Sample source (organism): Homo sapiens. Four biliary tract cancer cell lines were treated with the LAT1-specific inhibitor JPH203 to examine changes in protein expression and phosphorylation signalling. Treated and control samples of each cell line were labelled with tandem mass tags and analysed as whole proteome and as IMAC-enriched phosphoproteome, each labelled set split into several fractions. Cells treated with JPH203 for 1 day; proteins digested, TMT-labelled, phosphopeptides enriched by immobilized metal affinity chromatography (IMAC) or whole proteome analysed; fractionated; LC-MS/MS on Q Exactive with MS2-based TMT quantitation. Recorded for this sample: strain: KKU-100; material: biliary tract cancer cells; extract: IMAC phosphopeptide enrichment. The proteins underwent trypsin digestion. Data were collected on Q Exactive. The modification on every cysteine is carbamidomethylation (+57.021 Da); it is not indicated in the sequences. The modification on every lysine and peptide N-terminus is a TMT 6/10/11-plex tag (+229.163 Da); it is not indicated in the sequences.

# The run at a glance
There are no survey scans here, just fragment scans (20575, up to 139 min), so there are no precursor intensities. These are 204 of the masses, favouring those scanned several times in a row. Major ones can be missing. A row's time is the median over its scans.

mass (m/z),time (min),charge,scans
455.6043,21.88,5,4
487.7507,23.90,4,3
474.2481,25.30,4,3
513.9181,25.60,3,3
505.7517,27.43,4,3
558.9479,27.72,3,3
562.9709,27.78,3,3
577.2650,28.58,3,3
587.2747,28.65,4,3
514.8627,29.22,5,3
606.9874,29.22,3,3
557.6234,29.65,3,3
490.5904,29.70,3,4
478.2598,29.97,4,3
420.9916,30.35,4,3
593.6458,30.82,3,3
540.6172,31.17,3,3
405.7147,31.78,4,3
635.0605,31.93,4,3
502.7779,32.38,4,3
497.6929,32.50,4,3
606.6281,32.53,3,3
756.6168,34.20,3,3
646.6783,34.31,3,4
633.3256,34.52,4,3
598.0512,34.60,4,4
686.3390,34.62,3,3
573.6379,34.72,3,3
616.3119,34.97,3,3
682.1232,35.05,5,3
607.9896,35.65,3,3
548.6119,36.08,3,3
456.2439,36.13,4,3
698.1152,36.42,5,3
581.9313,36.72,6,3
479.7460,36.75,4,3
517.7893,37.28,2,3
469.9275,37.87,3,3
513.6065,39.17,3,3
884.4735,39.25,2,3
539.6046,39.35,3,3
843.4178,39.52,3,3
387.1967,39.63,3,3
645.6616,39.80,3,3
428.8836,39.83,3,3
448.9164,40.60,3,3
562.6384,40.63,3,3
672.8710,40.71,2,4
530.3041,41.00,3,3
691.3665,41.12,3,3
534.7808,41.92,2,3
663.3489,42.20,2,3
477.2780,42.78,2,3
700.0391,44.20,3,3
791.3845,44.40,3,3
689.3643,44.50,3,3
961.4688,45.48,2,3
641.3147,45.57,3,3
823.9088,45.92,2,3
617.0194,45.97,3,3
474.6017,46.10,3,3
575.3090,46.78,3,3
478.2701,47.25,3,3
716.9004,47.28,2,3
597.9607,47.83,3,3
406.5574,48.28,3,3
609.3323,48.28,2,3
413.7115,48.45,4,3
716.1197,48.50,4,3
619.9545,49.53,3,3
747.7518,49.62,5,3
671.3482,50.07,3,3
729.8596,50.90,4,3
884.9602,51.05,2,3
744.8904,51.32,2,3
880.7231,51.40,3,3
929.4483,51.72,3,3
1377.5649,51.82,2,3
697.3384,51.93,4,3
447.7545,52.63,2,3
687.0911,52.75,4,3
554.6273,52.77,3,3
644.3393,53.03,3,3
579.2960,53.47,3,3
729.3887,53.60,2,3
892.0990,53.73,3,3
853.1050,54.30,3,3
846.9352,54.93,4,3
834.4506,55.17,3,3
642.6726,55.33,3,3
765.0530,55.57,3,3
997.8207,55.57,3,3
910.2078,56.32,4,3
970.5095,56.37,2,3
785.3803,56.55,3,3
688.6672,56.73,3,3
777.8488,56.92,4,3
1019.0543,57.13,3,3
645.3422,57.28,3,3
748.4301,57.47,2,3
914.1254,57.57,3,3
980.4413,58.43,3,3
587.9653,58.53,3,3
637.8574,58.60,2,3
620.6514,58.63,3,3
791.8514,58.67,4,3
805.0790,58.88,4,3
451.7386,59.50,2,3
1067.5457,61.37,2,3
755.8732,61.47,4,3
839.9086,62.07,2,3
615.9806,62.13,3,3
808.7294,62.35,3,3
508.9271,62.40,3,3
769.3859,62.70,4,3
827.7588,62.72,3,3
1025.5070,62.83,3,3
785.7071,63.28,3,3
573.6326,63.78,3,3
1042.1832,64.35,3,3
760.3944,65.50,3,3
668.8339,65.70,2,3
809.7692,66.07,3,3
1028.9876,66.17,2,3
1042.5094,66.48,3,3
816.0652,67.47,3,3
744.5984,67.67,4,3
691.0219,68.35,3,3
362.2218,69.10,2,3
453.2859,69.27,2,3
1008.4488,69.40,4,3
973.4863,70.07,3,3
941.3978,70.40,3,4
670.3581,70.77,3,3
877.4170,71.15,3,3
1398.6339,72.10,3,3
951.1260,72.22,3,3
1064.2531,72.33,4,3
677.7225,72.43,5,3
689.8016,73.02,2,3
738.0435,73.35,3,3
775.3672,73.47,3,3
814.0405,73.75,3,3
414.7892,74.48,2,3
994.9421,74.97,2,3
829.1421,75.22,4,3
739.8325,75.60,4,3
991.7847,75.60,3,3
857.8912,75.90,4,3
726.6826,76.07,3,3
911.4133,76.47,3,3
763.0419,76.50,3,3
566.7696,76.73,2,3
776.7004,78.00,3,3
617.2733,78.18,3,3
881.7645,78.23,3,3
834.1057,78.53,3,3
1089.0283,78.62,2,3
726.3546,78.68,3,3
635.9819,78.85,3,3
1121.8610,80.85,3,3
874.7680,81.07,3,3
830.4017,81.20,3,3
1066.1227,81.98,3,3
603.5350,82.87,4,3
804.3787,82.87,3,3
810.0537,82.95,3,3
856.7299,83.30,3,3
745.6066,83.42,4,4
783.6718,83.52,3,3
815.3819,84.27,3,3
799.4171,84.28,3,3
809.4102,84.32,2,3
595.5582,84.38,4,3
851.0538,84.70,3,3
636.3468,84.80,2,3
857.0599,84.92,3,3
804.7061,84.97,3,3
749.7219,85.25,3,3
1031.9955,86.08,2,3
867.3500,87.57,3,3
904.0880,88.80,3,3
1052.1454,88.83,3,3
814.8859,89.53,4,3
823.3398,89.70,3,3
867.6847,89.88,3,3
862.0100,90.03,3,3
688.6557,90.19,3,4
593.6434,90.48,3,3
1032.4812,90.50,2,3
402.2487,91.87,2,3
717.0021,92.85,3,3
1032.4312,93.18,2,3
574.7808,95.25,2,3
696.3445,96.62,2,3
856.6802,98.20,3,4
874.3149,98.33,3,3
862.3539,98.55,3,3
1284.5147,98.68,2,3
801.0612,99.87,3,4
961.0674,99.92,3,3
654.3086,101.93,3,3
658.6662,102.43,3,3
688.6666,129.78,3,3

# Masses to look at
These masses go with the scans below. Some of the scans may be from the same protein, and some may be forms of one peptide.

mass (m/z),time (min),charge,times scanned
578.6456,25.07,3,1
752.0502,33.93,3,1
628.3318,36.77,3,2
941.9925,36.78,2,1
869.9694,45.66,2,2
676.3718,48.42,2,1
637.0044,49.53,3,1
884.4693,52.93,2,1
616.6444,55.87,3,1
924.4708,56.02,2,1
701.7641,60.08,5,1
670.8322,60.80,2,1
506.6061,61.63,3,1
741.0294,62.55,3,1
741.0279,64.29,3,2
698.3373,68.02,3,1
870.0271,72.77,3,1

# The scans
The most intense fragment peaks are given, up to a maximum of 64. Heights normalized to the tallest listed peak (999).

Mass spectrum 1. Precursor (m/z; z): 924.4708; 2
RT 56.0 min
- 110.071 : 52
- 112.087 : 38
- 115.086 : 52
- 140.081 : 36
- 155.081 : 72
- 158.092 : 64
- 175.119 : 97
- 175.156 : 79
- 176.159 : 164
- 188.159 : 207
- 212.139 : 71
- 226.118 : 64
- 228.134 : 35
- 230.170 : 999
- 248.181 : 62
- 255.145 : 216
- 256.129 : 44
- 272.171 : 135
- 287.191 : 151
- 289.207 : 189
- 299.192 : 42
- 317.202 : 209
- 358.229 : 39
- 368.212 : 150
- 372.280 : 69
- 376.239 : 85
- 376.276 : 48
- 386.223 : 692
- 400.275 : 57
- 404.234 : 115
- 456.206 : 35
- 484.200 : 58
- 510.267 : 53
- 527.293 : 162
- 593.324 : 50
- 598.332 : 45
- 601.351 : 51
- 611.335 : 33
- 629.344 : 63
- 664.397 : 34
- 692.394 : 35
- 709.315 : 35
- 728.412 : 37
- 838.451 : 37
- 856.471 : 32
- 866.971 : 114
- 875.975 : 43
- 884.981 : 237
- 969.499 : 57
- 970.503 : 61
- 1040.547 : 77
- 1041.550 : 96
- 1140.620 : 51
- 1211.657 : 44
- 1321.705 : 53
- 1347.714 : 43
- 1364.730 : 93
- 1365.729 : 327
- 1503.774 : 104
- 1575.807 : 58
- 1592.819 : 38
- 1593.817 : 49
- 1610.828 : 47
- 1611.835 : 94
Rank 1: SS[Phospho]PGAVAGLSNAPGTPR, probability 85%
Source protein: Single-stranded DNA-binding protein 4 (SSBP4, Q9BWG4)
Peak assignments: 112.09 (Imm-R-17), 158.09 (y1-17), 175.12 (y1), 226.12 (int(PGA)), 228.13 (int(GAV)), 230.17 (whole tag), 255.15 (y2-17), 256.13 (int(PGT)), 272.17 (y2), 289.21 (a1), 317.20 (b1), 386.22 (b2-98), 456.21 (a2), 484.20 (b2), 510.27 (y5-17), 527.29 (y5), 598.33 (y6), 611.34 (b5-98), 709.32 (b5), 1040.55 (y11), 1041.55 (y11+i), 1364.73 (y15)

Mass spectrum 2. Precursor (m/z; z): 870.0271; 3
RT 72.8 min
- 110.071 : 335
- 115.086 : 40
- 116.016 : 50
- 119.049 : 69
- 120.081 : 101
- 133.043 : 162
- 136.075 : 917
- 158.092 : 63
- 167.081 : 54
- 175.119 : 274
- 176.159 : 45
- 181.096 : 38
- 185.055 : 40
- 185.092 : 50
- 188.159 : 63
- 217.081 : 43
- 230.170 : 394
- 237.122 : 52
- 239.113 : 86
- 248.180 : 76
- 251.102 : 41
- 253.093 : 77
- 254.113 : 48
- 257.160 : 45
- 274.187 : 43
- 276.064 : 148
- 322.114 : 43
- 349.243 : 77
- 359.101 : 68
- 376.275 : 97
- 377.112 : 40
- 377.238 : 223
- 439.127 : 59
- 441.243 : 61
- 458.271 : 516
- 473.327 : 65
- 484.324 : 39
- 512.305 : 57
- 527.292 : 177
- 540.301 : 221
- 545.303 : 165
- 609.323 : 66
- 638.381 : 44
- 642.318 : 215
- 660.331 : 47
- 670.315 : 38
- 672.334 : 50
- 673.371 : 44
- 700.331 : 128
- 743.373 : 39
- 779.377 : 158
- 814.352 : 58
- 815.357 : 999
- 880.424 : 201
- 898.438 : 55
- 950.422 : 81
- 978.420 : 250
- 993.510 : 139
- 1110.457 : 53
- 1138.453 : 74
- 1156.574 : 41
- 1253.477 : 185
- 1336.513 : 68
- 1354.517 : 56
Rank 1: FYCDYCDTYLTHDS[Phospho]PSVR, probability 90% or FYCDYCDTYLT[Phospho]HDSPSVR, probability 5%
These differ only in where the modification sits.
Source protein: U1 small nuclear ribonucleoprotein C (SNRPC, P09234)
Peak assignments, taking the likeliest candidate: 110.07 (Imm-H), 120.08 (Imm-F), 133.04 (Imm-C(cam)), 136.08 (Imm-Y), 158.09 (y1-17), 167.08 (int(PS-18)), 175.12 (y1), 185.09 (int(PS)), 217.08 (int(DT)), 230.17 (whole tag), 239.11 (int(TH)), 253.09 (int(HD)), 257.16 (y2-17), 274.19 (y2), 276.06 (int(CD)), 349.24 (a1), 359.10 (int(CDT-18)), 377.11 (int(CDT)), 377.24 (b1), 439.13 (int(YCD)), 441.24 (y4-17), 458.27 (y4), 512.31 (a2), 527.29 (y5-98), 540.30 (b2), 642.32 (y6-98), 672.33 (a3), 700.33 (b3), 779.38 (y7-98), 815.36 (b4), 880.42 (y8-98), 950.42 (a5), 978.42 (b5), 993.51 (y9-98), 1110.46 (a6), 1138.45 (b6), 1156.57 (y10-98), 1253.48 (b7), 1336.51 (b8-18), 1354.52 (b8)

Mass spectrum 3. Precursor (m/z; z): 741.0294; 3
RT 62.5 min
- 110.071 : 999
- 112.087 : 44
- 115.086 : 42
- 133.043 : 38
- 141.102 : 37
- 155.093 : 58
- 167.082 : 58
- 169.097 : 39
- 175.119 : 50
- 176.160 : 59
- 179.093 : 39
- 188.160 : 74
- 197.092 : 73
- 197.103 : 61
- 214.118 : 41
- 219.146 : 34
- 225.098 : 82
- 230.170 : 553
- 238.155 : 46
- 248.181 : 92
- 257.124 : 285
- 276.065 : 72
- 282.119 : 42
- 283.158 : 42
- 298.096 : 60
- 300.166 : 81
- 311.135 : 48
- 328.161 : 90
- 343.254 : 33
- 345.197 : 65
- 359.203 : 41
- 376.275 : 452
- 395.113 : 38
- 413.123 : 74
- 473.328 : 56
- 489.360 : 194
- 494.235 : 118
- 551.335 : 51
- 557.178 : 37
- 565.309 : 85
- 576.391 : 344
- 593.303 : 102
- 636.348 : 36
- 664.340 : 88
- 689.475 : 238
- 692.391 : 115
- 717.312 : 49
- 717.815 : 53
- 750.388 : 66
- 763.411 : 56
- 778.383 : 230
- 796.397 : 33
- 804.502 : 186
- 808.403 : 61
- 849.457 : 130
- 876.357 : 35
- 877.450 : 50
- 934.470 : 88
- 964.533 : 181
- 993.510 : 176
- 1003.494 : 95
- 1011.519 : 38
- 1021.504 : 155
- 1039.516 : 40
Rank 1: FTSQDAST[Phospho]PASSELNK, probability 25% or FTSQDASTPASS[Phospho]ELNK, probability 10% or FTSQDASTPAS[Phospho]SELNK, probability 5% or FTSQDAS[Phospho]TPASSELNK, probability 5%
These differ only in where the modification sits.
Source protein: Claspin (CLSPN, Q9HAW4), if the peptide is right
Peak assignments, taking the likeliest candidate: 230.17 (whole tag), 376.28 (y1), 565.31 (b3), 808.40 (b5)

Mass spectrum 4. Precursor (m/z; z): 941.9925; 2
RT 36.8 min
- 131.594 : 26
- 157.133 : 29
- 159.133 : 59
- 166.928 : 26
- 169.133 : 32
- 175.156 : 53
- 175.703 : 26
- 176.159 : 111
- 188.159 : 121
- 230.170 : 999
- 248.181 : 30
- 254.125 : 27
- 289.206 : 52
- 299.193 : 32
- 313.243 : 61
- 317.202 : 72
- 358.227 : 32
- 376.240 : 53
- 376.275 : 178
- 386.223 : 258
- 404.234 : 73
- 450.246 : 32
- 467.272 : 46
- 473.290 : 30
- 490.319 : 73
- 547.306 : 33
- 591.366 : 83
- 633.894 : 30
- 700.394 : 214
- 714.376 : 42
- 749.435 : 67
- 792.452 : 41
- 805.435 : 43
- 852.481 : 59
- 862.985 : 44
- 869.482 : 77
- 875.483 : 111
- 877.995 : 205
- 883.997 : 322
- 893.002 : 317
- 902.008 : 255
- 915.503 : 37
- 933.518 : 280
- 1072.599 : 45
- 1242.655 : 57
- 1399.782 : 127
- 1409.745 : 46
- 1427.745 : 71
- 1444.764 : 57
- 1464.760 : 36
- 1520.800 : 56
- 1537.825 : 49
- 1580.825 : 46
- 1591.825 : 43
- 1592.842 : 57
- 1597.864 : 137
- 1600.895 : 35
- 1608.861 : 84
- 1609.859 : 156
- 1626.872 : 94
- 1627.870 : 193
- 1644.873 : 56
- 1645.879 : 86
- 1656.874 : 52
Rank 1: SS[Phospho]PVNRPSSATNK, probability 99%
Source protein: E1A-binding protein p400 (EP400, Q96L91)
Peak assignments: 230.17 (whole tag), 289.21 (a1), 317.20 (b1), 376.28 (y1), 386.22 (b2-98), 467.27 (int(PVNR)), 473.29 (y2-17), 490.32 (y2), 591.37 (y3), 700.39 (y11^2), 749.44 (y5), 852.48 (b6-98), 893.00 (p-98^2), 915.50 (y7-18), 933.52 (y7), 1072.60 (y8-17), 1399.78 (y11)

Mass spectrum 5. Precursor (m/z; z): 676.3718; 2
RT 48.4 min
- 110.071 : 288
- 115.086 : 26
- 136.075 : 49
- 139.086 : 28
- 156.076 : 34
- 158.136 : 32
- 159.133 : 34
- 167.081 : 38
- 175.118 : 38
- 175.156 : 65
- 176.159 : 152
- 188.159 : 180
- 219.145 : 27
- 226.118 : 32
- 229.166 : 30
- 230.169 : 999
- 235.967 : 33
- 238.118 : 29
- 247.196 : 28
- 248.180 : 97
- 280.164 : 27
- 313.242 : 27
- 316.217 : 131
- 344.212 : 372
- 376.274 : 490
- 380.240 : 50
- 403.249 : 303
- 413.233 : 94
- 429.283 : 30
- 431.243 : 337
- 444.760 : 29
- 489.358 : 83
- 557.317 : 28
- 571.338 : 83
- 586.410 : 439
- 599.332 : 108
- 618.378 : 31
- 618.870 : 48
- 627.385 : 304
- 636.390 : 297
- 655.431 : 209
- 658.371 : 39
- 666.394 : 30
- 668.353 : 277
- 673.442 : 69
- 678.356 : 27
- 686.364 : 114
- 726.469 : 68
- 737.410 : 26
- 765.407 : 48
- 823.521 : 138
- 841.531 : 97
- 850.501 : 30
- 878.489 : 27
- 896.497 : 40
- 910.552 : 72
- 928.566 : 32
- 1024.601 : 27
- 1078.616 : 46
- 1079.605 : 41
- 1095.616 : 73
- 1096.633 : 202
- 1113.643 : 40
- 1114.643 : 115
Rank 1: NSPAS[Phospho]PLK, probability 99%
Source protein: A-kinase anchor protein 10, mitochondrial (AKAP10, O43572)
Peak assignments: 230.17 (whole tag), 316.22 (a1), 344.21 (b1), 376.27 (y1), 403.25 (a2), 413.23 (b2-18), 431.24 (b2), 489.36 (y2), 571.34 (a4), 586.41 (y3), 599.33 (b4), 627.39 (p-98^2), 655.43 (y4-98), 668.35 (b5-98), 726.47 (y5-98), 765.41 (b6-98), 823.52 (y6-98), 878.49 (b7-98), 910.55 (y7-98)

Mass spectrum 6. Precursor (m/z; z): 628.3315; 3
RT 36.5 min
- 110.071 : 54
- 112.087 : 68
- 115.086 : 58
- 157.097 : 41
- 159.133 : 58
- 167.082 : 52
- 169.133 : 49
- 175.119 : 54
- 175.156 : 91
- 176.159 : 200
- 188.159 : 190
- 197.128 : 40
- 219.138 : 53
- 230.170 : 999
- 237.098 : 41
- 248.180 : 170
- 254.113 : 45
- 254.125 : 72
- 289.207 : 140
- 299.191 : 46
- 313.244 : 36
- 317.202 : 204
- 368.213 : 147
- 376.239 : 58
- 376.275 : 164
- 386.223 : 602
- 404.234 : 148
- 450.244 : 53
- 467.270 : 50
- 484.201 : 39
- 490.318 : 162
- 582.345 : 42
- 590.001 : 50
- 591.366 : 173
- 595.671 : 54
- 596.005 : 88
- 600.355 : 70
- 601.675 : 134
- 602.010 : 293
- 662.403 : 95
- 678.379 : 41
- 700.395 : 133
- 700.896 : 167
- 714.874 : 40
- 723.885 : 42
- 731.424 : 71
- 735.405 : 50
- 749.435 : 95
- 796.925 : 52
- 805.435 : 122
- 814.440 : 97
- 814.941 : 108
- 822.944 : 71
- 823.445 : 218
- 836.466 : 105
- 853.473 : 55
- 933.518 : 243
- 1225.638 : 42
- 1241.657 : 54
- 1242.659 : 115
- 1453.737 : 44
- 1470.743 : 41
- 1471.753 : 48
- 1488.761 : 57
The same neutral mass as scan 4, in a different charge state and at about the same time. The peaks in common include scan 4's b1, y1, y2, y3, y5, y7 and y11^2.
Rank 1: SS[Phospho]PVNRPSSATNK, probability 95%
Source protein: E1A-binding protein p400 (EP400, Q96L91)
Peak assignments: 112.09 (Imm-R-17), 230.17 (whole tag), 289.21 (a1), 317.20 (b1), 376.28 (y1), 386.22 (b2-98), 467.27 (int(PVNR)), 484.20 (b2), 490.32 (y2), 582.35 (b4-98), 591.37 (y3), 595.67 (p-98^3), 596.01 (p-98^3+i), 662.40 (y4), 700.40 (y11^2), 700.90 (y11^2+i), 731.42 (y5-18), 749.44 (y5), 836.47 (y6), 933.52 (y7)

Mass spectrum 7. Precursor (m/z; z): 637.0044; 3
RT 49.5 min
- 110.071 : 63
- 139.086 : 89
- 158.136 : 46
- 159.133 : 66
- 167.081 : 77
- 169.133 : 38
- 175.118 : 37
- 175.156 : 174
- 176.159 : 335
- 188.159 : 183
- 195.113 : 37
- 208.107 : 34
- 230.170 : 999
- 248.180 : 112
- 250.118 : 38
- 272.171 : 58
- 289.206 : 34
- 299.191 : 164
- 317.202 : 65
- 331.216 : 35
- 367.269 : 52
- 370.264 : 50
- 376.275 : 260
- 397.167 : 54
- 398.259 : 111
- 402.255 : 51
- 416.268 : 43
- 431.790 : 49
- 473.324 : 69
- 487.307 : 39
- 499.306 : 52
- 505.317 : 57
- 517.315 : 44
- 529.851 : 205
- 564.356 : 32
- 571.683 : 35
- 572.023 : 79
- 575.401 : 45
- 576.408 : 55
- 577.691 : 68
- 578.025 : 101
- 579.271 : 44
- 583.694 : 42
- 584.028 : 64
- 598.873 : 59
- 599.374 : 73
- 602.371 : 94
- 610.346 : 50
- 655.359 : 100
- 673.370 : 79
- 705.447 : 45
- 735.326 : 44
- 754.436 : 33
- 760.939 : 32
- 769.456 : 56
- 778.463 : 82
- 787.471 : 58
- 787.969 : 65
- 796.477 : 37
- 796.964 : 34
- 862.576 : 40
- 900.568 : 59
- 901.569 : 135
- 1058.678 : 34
Rank 1: SVTS[Phospho]S[Phospho]PVEKK, probability 80% or SVT[Phospho]SS[Phospho]PVEKK, probability 10% or S[Phospho]VTSS[Phospho]PVEKK, probability 10%
These differ only in where the modification sits.
Source protein: Meiosis regulator and mRNA stability factor 1 (MARF1, Q9Y4F3)
Peak assignments, taking the likeliest candidate: 230.17 (whole tag), 289.21 (a1), 317.20 (b1), 367.27 (y2^2), 376.28 (y1), 398.26 (b2-18), 416.27 (b2), 431.79 (y3^2), 499.31 (b3-18), 517.32 (b3), 529.85 (y5^2), 564.36 (y6-98^2), 862.58 (y3)

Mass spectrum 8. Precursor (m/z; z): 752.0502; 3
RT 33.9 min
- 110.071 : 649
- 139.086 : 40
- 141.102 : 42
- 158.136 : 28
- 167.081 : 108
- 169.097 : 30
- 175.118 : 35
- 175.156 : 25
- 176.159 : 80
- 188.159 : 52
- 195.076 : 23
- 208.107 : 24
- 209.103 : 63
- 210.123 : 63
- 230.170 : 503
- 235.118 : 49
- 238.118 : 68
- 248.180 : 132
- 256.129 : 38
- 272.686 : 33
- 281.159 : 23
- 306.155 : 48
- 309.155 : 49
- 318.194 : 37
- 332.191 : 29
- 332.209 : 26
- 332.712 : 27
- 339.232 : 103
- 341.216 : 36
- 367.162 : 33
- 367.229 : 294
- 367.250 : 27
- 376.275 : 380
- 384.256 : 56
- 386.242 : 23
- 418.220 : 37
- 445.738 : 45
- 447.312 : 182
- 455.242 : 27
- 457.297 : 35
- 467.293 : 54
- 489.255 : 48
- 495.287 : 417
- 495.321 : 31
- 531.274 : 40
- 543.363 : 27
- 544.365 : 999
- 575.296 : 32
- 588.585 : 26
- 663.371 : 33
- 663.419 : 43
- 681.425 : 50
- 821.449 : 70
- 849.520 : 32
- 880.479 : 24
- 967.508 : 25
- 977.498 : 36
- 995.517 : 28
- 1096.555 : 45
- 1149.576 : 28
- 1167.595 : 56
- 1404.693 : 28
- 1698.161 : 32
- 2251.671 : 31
Rank 1: HQPASASSTAAS[Phospho]PAHPAK, probability 60% or HQPASAS[Phospho]STAASPAHPAK, probability 30%
These differ only in where the modification sits.
Source protein: E1A-binding protein p400 (EP400, Q96L91)
Peak assignments, taking the likeliest candidate: 110.07 (Imm-H), 141.10 (int(PA-28)), 169.10 (int(PA)), 209.10 (int(AH)), 230.17 (whole tag), 235.12 (int(HP)), 238.12 (int(PAS-18)), 256.13 (int(PAS)), 272.69 (y3^2), 306.16 (int(PAH)), 332.19 (b4^2), 339.23 (a1), 341.22 (y4^2), 367.23 (b1), 376.28 (y1), 445.74 (b7-18^2), 447.31 (y2), 467.29 (a2), 489.26 (b8-18^2), 495.29 (b2), 544.37 (y3), 575.30 (b10-18^2), 663.37 (b4), 681.43 (y4), 821.45 (b6), 849.52 (y6), 967.51 (a8), 977.50 (b8-18), 995.52 (b8), 1096.56 (b9), 1149.58 (b10-18), 1167.60 (b10), 1404.69 (b13-98)

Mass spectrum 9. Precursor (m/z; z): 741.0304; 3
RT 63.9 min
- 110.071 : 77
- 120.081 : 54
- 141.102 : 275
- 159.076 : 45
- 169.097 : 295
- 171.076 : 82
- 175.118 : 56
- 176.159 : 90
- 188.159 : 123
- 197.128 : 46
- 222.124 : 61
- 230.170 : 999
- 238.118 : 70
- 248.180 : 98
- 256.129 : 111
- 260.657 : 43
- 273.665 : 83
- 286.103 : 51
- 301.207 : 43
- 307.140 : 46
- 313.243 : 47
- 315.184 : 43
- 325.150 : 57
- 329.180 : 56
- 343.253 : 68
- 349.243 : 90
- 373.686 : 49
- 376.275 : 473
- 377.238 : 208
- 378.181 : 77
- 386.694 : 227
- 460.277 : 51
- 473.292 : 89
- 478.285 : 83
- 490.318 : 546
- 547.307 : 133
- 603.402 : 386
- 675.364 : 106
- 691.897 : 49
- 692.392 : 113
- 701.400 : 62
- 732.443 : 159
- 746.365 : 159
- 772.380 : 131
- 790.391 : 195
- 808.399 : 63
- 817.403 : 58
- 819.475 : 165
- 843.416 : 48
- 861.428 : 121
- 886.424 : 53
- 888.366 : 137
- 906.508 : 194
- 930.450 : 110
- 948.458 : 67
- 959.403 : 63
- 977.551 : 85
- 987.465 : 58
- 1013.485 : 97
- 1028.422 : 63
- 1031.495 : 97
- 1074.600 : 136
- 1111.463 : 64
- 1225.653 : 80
Rank 1: FTS[Phospho]QDASTPASSELNK, probability 95%
Source protein: Claspin (CLSPN, Q9HAW4)
Peak assignments: 120.08 (Imm-F), 141.10 (int(PA-28)), 159.08 (int(AS)), 169.10 (int(PA)), 230.17 (whole tag), 238.12 (int(PAS-18)), 256.13 (int(PAS)), 349.24 (a1), 376.28 (y1), 377.24 (b1), 460.28 (b2-18), 473.29 (y2-17), 478.29 (b2), 490.32 (y2), 547.31 (b3-98), 603.40 (y3), 675.36 (b4-98), 732.44 (y4), 790.39 (b5-98), 819.48 (y5), 861.43 (b6-98), 888.37 (b5), 906.51 (y6), 948.46 (b7-98), 959.40 (b6), 977.55 (y7), 1028.42 (b7-18), 1074.60 (y8)

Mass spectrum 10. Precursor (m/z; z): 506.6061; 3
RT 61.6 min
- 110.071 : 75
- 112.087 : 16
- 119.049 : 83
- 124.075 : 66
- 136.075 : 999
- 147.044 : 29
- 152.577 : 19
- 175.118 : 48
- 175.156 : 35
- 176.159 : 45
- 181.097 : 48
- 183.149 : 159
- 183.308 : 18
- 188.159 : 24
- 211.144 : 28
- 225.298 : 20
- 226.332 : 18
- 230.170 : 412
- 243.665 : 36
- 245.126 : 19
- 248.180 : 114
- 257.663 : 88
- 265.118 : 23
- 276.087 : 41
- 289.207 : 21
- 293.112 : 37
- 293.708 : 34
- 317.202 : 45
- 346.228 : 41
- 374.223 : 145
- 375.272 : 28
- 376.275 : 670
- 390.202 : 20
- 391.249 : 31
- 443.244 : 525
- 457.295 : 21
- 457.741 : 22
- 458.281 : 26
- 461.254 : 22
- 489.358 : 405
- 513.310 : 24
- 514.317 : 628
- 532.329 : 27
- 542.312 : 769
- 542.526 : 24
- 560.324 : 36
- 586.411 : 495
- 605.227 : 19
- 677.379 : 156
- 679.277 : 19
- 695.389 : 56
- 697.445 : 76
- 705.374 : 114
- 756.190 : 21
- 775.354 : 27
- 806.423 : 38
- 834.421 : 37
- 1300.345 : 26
Rank 1: SGS[Phospho]VYEPLK, probability 98%
Source protein: Phosphorylase b kinase regulatory subunit beta (PHKB, Q93100)
Peak assignments: 136.08 (Imm-Y), 183.15 (int(PL-28)), 211.14 (int(PL)), 230.17 (whole tag), 265.12 (int(YE-28)), 289.21 (a1), 293.11 (int(YE)), 293.71 (y3^2), 317.20 (b1), 346.23 (a2), 374.22 (b2), 376.28 (y1), 443.24 (b3-98), 489.36 (y2), 542.31 (b4-98), 586.41 (y3), 697.45 (y4-18), 705.37 (b5-98), 834.42 (b6-98)

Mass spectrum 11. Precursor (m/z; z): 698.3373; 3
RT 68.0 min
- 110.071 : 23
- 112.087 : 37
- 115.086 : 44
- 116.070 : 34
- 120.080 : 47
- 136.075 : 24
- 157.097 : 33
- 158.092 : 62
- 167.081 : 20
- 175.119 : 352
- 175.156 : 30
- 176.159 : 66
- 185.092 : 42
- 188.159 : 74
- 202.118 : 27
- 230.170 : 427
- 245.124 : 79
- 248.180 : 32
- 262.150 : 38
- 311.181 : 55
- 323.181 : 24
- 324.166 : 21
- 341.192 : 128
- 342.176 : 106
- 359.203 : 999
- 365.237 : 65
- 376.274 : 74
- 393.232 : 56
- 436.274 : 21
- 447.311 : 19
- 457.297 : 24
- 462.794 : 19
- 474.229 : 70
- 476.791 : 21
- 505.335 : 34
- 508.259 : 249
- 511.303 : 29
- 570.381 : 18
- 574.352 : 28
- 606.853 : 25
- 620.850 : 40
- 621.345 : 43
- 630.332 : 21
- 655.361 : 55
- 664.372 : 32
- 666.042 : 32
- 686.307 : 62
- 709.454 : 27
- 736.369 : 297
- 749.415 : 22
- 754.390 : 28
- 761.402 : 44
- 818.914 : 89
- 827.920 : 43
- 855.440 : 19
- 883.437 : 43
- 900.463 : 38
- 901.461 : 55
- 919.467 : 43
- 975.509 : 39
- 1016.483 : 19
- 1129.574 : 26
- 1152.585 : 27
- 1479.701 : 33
Rank 1: YDLDFKS[Phospho]PDDPSR, probability 99%
Source protein: Alpha-enolase (ENO1, P06733)
Peak assignments: 112.09 (Imm-R-17), 120.08 (Imm-F), 136.08 (Imm-Y), 157.10 (int(PS-28)), 158.09 (y1-17), 167.08 (int(PS-18)), 175.12 (y1), 185.09 (int(PS)), 230.17 (whole tag), 245.12 (y2-17), 262.15 (y2), 341.19 (y3-18), 342.18 (y3-17), 359.20 (y3), 365.24 (a1), 393.23 (b1), 474.23 (y4), 505.34 (int(FK)), 508.26 (b2), 620.85 (b6^2), 621.35 (b3), 630.33 (y9-98^2), 655.36 (b7-98^2), 686.31 (y6), 736.37 (b4), 761.40 (b9-98^2), 818.91 (b10-98^2), 855.44 (a5), 883.44 (b5)

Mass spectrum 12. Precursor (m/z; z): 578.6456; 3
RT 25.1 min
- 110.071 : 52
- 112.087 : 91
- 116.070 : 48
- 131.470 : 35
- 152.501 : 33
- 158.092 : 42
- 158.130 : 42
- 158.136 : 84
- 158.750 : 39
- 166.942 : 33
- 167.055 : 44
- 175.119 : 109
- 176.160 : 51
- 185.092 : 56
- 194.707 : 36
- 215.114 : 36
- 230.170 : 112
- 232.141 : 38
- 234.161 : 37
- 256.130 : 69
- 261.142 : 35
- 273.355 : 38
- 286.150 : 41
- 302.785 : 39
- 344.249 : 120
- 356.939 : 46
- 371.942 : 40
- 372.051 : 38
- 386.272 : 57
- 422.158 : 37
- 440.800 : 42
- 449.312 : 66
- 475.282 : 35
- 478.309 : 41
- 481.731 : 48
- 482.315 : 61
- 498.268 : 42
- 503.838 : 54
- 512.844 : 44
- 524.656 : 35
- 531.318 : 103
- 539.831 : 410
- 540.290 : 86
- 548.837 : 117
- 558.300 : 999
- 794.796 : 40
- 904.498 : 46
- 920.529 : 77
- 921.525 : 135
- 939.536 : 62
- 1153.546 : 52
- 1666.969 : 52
Rank 1: RHKT[Phospho]DPSAAGR, probability 99%
Source protein: E1A-binding protein p400 (EP400, Q96L91)
Peak assignments: 110.07 (Imm-H), 112.09 (Imm-R-17), 158.09 (y1-17), 175.12 (y1), 185.09 (int(PS)), 215.11 (y2-17), 230.17 (whole tag), 232.14 (y2), 256.13 (int(PSA)), 286.15 (y3-17), 386.27 (b1), 440.80 (b3^2), 482.32 (b4-98^2), 539.83 (b5-98^2), 540.29 (y6-18), 558.30 (y6)

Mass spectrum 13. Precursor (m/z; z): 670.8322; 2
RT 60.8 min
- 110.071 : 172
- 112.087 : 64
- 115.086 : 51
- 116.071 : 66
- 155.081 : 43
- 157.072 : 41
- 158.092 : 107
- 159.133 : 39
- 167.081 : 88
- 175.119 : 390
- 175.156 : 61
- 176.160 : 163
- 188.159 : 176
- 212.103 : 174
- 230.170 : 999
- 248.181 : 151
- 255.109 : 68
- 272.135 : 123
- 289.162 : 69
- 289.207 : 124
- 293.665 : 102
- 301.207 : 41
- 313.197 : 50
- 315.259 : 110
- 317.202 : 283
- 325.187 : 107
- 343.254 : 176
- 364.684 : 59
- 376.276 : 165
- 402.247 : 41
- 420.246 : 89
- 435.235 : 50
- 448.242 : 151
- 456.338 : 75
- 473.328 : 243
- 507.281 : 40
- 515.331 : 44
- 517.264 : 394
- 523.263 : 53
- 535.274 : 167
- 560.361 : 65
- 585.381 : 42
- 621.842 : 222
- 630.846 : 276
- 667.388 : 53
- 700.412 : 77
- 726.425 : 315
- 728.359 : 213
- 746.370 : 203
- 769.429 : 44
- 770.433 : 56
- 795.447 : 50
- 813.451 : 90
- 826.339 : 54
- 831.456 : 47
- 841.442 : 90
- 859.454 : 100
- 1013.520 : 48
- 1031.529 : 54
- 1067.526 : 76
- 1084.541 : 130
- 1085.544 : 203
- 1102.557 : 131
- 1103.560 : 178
Rank 1: SMS[Phospho]PNLLNR, probability 99%
Source protein: Meiosis regulator and mRNA stability factor 1 (MARF1, Q9Y4F3)
Peak assignments: 112.09 (Imm-R-17), 158.09 (y1-17), 175.12 (y1), 230.17 (whole tag), 272.14 (y2-17), 289.16 (y2), 289.21 (a1), 317.20 (b1), 325.19 (int(PNL)), 402.25 (y3), 420.25 (a2), 448.24 (b2), 515.33 (y4), 517.26 (b3-98), 621.84 (p-98^2), 726.43 (y6), 728.36 (b5-98), 795.45 (y7-98), 826.34 (b5), 841.44 (b6-98)

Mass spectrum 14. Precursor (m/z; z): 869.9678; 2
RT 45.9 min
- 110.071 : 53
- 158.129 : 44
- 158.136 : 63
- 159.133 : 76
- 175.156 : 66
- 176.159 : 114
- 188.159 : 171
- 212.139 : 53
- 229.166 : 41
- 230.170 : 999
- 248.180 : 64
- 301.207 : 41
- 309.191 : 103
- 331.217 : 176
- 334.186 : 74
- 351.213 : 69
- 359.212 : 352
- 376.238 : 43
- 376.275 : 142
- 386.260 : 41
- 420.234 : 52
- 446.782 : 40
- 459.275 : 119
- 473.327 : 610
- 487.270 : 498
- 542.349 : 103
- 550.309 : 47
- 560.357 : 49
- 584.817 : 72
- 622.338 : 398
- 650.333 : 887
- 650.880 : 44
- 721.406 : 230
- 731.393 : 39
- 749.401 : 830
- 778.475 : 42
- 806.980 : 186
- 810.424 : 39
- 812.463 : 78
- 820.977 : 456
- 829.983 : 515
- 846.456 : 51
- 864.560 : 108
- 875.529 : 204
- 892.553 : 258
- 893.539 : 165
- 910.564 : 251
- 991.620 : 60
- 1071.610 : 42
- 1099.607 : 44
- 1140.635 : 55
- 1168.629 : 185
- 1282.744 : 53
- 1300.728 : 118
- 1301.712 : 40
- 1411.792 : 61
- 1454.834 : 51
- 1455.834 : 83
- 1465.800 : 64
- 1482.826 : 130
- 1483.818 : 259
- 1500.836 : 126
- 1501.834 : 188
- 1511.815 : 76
Rank 1: EQYVPPRS[Phospho]PK, probability 99%
Source protein: La-related protein 4 (LARP4, Q71RC2)
Peak assignments: 230.17 (whole tag), 331.22 (a1), 351.21 (int(PPR)), 359.21 (b1), 376.28 (y1), 446.78 (y6-98^2), 459.28 (a2), 473.33 (y2), 487.27 (b2), 542.35 (y3-98), 550.31 (b7^2), 584.82 (b8-98^2), 622.34 (a3), 650.33 (b3), 721.41 (a4), 731.39 (b4-18), 749.40 (b4), 820.98 (p-98^2), 846.46 (b5), 892.55 (y6-98), 991.62 (y7-98), 1071.61 (a7), 1099.61 (b7), 1168.63 (b8-98), 1282.74 (y9-98)

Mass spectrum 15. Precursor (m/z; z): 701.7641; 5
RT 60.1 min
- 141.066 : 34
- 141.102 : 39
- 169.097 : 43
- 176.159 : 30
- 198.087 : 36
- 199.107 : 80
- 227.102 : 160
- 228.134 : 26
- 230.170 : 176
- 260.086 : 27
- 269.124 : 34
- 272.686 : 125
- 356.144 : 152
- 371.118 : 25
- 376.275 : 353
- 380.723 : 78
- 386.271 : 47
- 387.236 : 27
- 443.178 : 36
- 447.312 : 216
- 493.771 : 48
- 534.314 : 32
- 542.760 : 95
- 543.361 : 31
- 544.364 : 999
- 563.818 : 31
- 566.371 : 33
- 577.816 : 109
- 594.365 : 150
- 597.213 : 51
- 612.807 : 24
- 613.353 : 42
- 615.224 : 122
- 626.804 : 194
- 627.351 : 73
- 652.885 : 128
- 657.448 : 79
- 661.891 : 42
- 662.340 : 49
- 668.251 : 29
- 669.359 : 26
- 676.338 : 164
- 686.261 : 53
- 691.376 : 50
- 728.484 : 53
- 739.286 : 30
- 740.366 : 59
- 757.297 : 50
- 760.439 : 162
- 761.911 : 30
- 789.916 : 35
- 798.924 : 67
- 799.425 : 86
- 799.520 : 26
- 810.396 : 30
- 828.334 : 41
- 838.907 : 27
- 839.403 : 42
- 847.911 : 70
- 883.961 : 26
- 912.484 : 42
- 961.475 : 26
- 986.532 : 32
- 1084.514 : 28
Rank 1: RHAPS[Phospho]PEPAVQGTGVAGVPEESGDAAAIPAK, probability 99%
Source protein: Uracil-DNA glycosylase (UNG, P13051)
Peak assignments: 141.10 (int(AP-28)), 169.10 (int(AP)), 199.11 (int(PE-28)), 227.10 (int(PE)), 228.13 (int(VQ)), 230.17 (whole tag), 260.09 (int(SGD)), 272.69 (y3^2), 356.14 (int(PEE)), 376.28 (y1), 380.72 (b5-98^2), 386.27 (b1), 443.18 (int(PEES)), 447.31 (y2), 493.77 (b7-98^2), 542.76 (b7^2), 544.36 (y3), 566.37 (a3), 577.82 (b9-98^2), 594.37 (b3), 615.22 (int(PEESGD)), 626.80 (b9^2), 627.35 (b10-98^2), 657.45 (y4), 676.34 (b10^2), 691.38 (b11-98^2), 728.48 (y5), 740.37 (b11^2), 760.44 (b5-98), 798.92 (b14-98^2), 799.43 (b14-98^2+i), 799.52 (y6), 810.40 (b13-18^2), 838.91 (b14-18^2), 839.40 (b14-17^2), 847.91 (b14^2), 912.48 (b17-98^2), 961.48 (b17^2), 986.53 (b7-98), 1084.51 (b7)

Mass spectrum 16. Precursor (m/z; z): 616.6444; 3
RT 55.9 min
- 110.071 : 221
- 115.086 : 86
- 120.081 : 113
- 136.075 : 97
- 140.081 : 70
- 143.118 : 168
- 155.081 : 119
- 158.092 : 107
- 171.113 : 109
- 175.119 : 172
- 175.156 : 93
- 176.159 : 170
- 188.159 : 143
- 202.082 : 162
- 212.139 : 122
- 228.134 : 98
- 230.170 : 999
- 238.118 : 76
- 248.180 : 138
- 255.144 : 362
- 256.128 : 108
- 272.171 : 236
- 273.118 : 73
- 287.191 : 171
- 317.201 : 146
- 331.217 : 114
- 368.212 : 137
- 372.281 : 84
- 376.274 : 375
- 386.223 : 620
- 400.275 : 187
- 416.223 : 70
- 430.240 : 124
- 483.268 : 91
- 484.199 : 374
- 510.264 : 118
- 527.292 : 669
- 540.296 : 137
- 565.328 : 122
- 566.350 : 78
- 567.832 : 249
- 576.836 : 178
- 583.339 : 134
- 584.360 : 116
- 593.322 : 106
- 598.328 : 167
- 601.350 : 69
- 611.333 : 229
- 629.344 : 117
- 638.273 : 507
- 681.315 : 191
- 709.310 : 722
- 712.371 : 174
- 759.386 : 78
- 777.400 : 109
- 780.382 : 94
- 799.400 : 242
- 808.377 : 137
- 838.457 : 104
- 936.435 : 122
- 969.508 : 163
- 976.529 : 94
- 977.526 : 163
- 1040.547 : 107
Same neutral mass as scan 1, at another charge and at about the same time. The peaks in common include that scan's b1, b2, b5, y1, y2, y5, y6 and y11.
Rank 1: SS[Phospho]PGAVAGLSNAPGTPR, probability 99%
Source protein: Single-stranded DNA-binding protein 4 (SSBP4, Q9BWG4)
Peak assignments: 143.12 (int(AV-28)), 155.08 (int(PG)), 158.09 (y1-17), 171.11 (int(AV)), 175.12 (y1), 202.08 (int(SN)), 228.13 (int(GAV)), 230.17 (whole tag), 238.12 (int(PGT-18)), 255.14 (y2-17), 256.13 (int(PGT)), 272.17 (y2), 273.12 (int(SNA)), 317.20 (b1), 386.22 (b2-98), 430.24 (y4), 484.20 (b2), 510.26 (y5-17), 527.29 (y5), 540.30 (b4-98), 598.33 (y6), 611.33 (b5-98), 638.27 (b4), 681.32 (a5), 709.31 (b5), 712.37 (y7), 780.38 (a6), 799.40 (y8), 808.38 (b6), 838.46 (b8-98), 936.44 (b8), 969.51 (y10), 1040.55 (y11)

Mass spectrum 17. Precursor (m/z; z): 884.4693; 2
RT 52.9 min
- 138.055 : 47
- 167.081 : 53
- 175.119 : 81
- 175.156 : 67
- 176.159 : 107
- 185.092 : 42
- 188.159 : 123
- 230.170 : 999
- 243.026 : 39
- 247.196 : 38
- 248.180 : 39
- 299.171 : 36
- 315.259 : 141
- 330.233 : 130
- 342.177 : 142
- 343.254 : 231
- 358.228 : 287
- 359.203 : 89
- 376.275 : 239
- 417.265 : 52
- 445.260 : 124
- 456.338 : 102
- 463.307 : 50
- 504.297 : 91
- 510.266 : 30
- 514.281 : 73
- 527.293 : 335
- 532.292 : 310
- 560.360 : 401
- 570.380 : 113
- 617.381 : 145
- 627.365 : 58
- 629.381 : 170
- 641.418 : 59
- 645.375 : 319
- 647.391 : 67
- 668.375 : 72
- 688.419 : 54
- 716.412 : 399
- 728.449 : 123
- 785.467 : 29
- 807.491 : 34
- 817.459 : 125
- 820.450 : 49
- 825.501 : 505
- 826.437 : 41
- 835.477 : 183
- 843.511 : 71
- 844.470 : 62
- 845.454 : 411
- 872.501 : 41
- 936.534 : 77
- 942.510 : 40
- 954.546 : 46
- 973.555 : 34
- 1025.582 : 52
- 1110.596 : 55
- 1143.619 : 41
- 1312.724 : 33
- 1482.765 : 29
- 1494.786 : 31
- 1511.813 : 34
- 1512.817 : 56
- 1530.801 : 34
Rank 1: QSSLAEPVS[Phospho]PSK, probability 99%
Source protein: A-kinase anchor protein 10, mitochondrial (AKAP10, O43572)
Peak assignments: 167.08 (int(PS-18)), 185.09 (int(PS)), 230.17 (whole tag), 330.23 (a1), 358.23 (b1), 376.28 (y1), 417.27 (a2), 445.26 (b2), 463.31 (y2), 504.30 (a3), 514.28 (b3-18), 532.29 (b3), 560.36 (y3), 617.38 (a4), 627.37 (b4-18), 629.38 (y4-98), 645.38 (b4), 688.42 (a5), 716.41 (b5), 728.45 (y5-98), 817.46 (a6), 825.50 (y6-98), 835.48 (p-98^2), 845.45 (b6), 942.51 (b7), 954.55 (y7-98), 1025.58 (y8-98), 1110.60 (b9-98), 1312.72 (y11-98)

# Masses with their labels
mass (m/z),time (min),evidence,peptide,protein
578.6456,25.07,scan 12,RHKT[Phospho]DPSAAGR,EP400
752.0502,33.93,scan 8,HQPASASSTAAS[Phospho]PAHPAK (site uncertain),EP400
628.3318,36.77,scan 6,SS[Phospho]PVNRPSSATNK,EP400
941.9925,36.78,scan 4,SS[Phospho]PVNRPSSATNK,EP400
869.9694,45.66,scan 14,EQYVPPRS[Phospho]PK,LARP4
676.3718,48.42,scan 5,NSPAS[Phospho]PLK,AKAP10
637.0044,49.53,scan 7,SVTS[Phospho]S[Phospho]PVEKK (site uncertain),MARF1
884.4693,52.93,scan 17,QSSLAEPVS[Phospho]PSK,AKAP10
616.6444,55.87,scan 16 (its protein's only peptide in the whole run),SS[Phospho]PGAVAGLSNAPGTPR,SSBP4 (rests on one peptide)
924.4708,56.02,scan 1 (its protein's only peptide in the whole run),SS[Phospho]PGAVAGLSNAPGTPR,SSBP4 (rests on one peptide)
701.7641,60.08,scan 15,RHAPS[Phospho]PEPAVQGTGVAGVPEESGDAAAIPAK,UNG
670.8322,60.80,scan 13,SMS[Phospho]PNLLNR,MARF1
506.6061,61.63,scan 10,SGS[Phospho]VYEPLK,PHKB
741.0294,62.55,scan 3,FTSQDAST[Phospho]PASSELNK (only a guess),"CLSPN, if the peptide is right"
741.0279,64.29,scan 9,FTS[Phospho]QDASTPASSELNK,CLSPN
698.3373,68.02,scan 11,YDLDFKS[Phospho]PDDPSR,ENO1
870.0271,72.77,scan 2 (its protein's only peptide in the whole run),FYCDYCDTYLTHDS[Phospho]PSVR (site uncertain),SNRPC (rests on one peptide)

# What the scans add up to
- Scans 4, 6, 8 and 12: 3 peptides of E1A-binding protein p400 (EP400, Q96L91). These scans cover residues 721-733, 1536-1553 and 2291-2301 of its 3159 residues.
- Scans 5 and 17: 2 peptides of A-kinase anchor protein 10, mitochondrial (AKAP10, O43572). These scans cover residues 179-190 and 277-284 of its 662 residues.
- Scans 7 and 13: 2 peptides of Meiosis regulator and mRNA stability factor 1 (MARF1, Q9Y4F3). These scans cover residues 712-721 and 758-766 of its 1742 residues.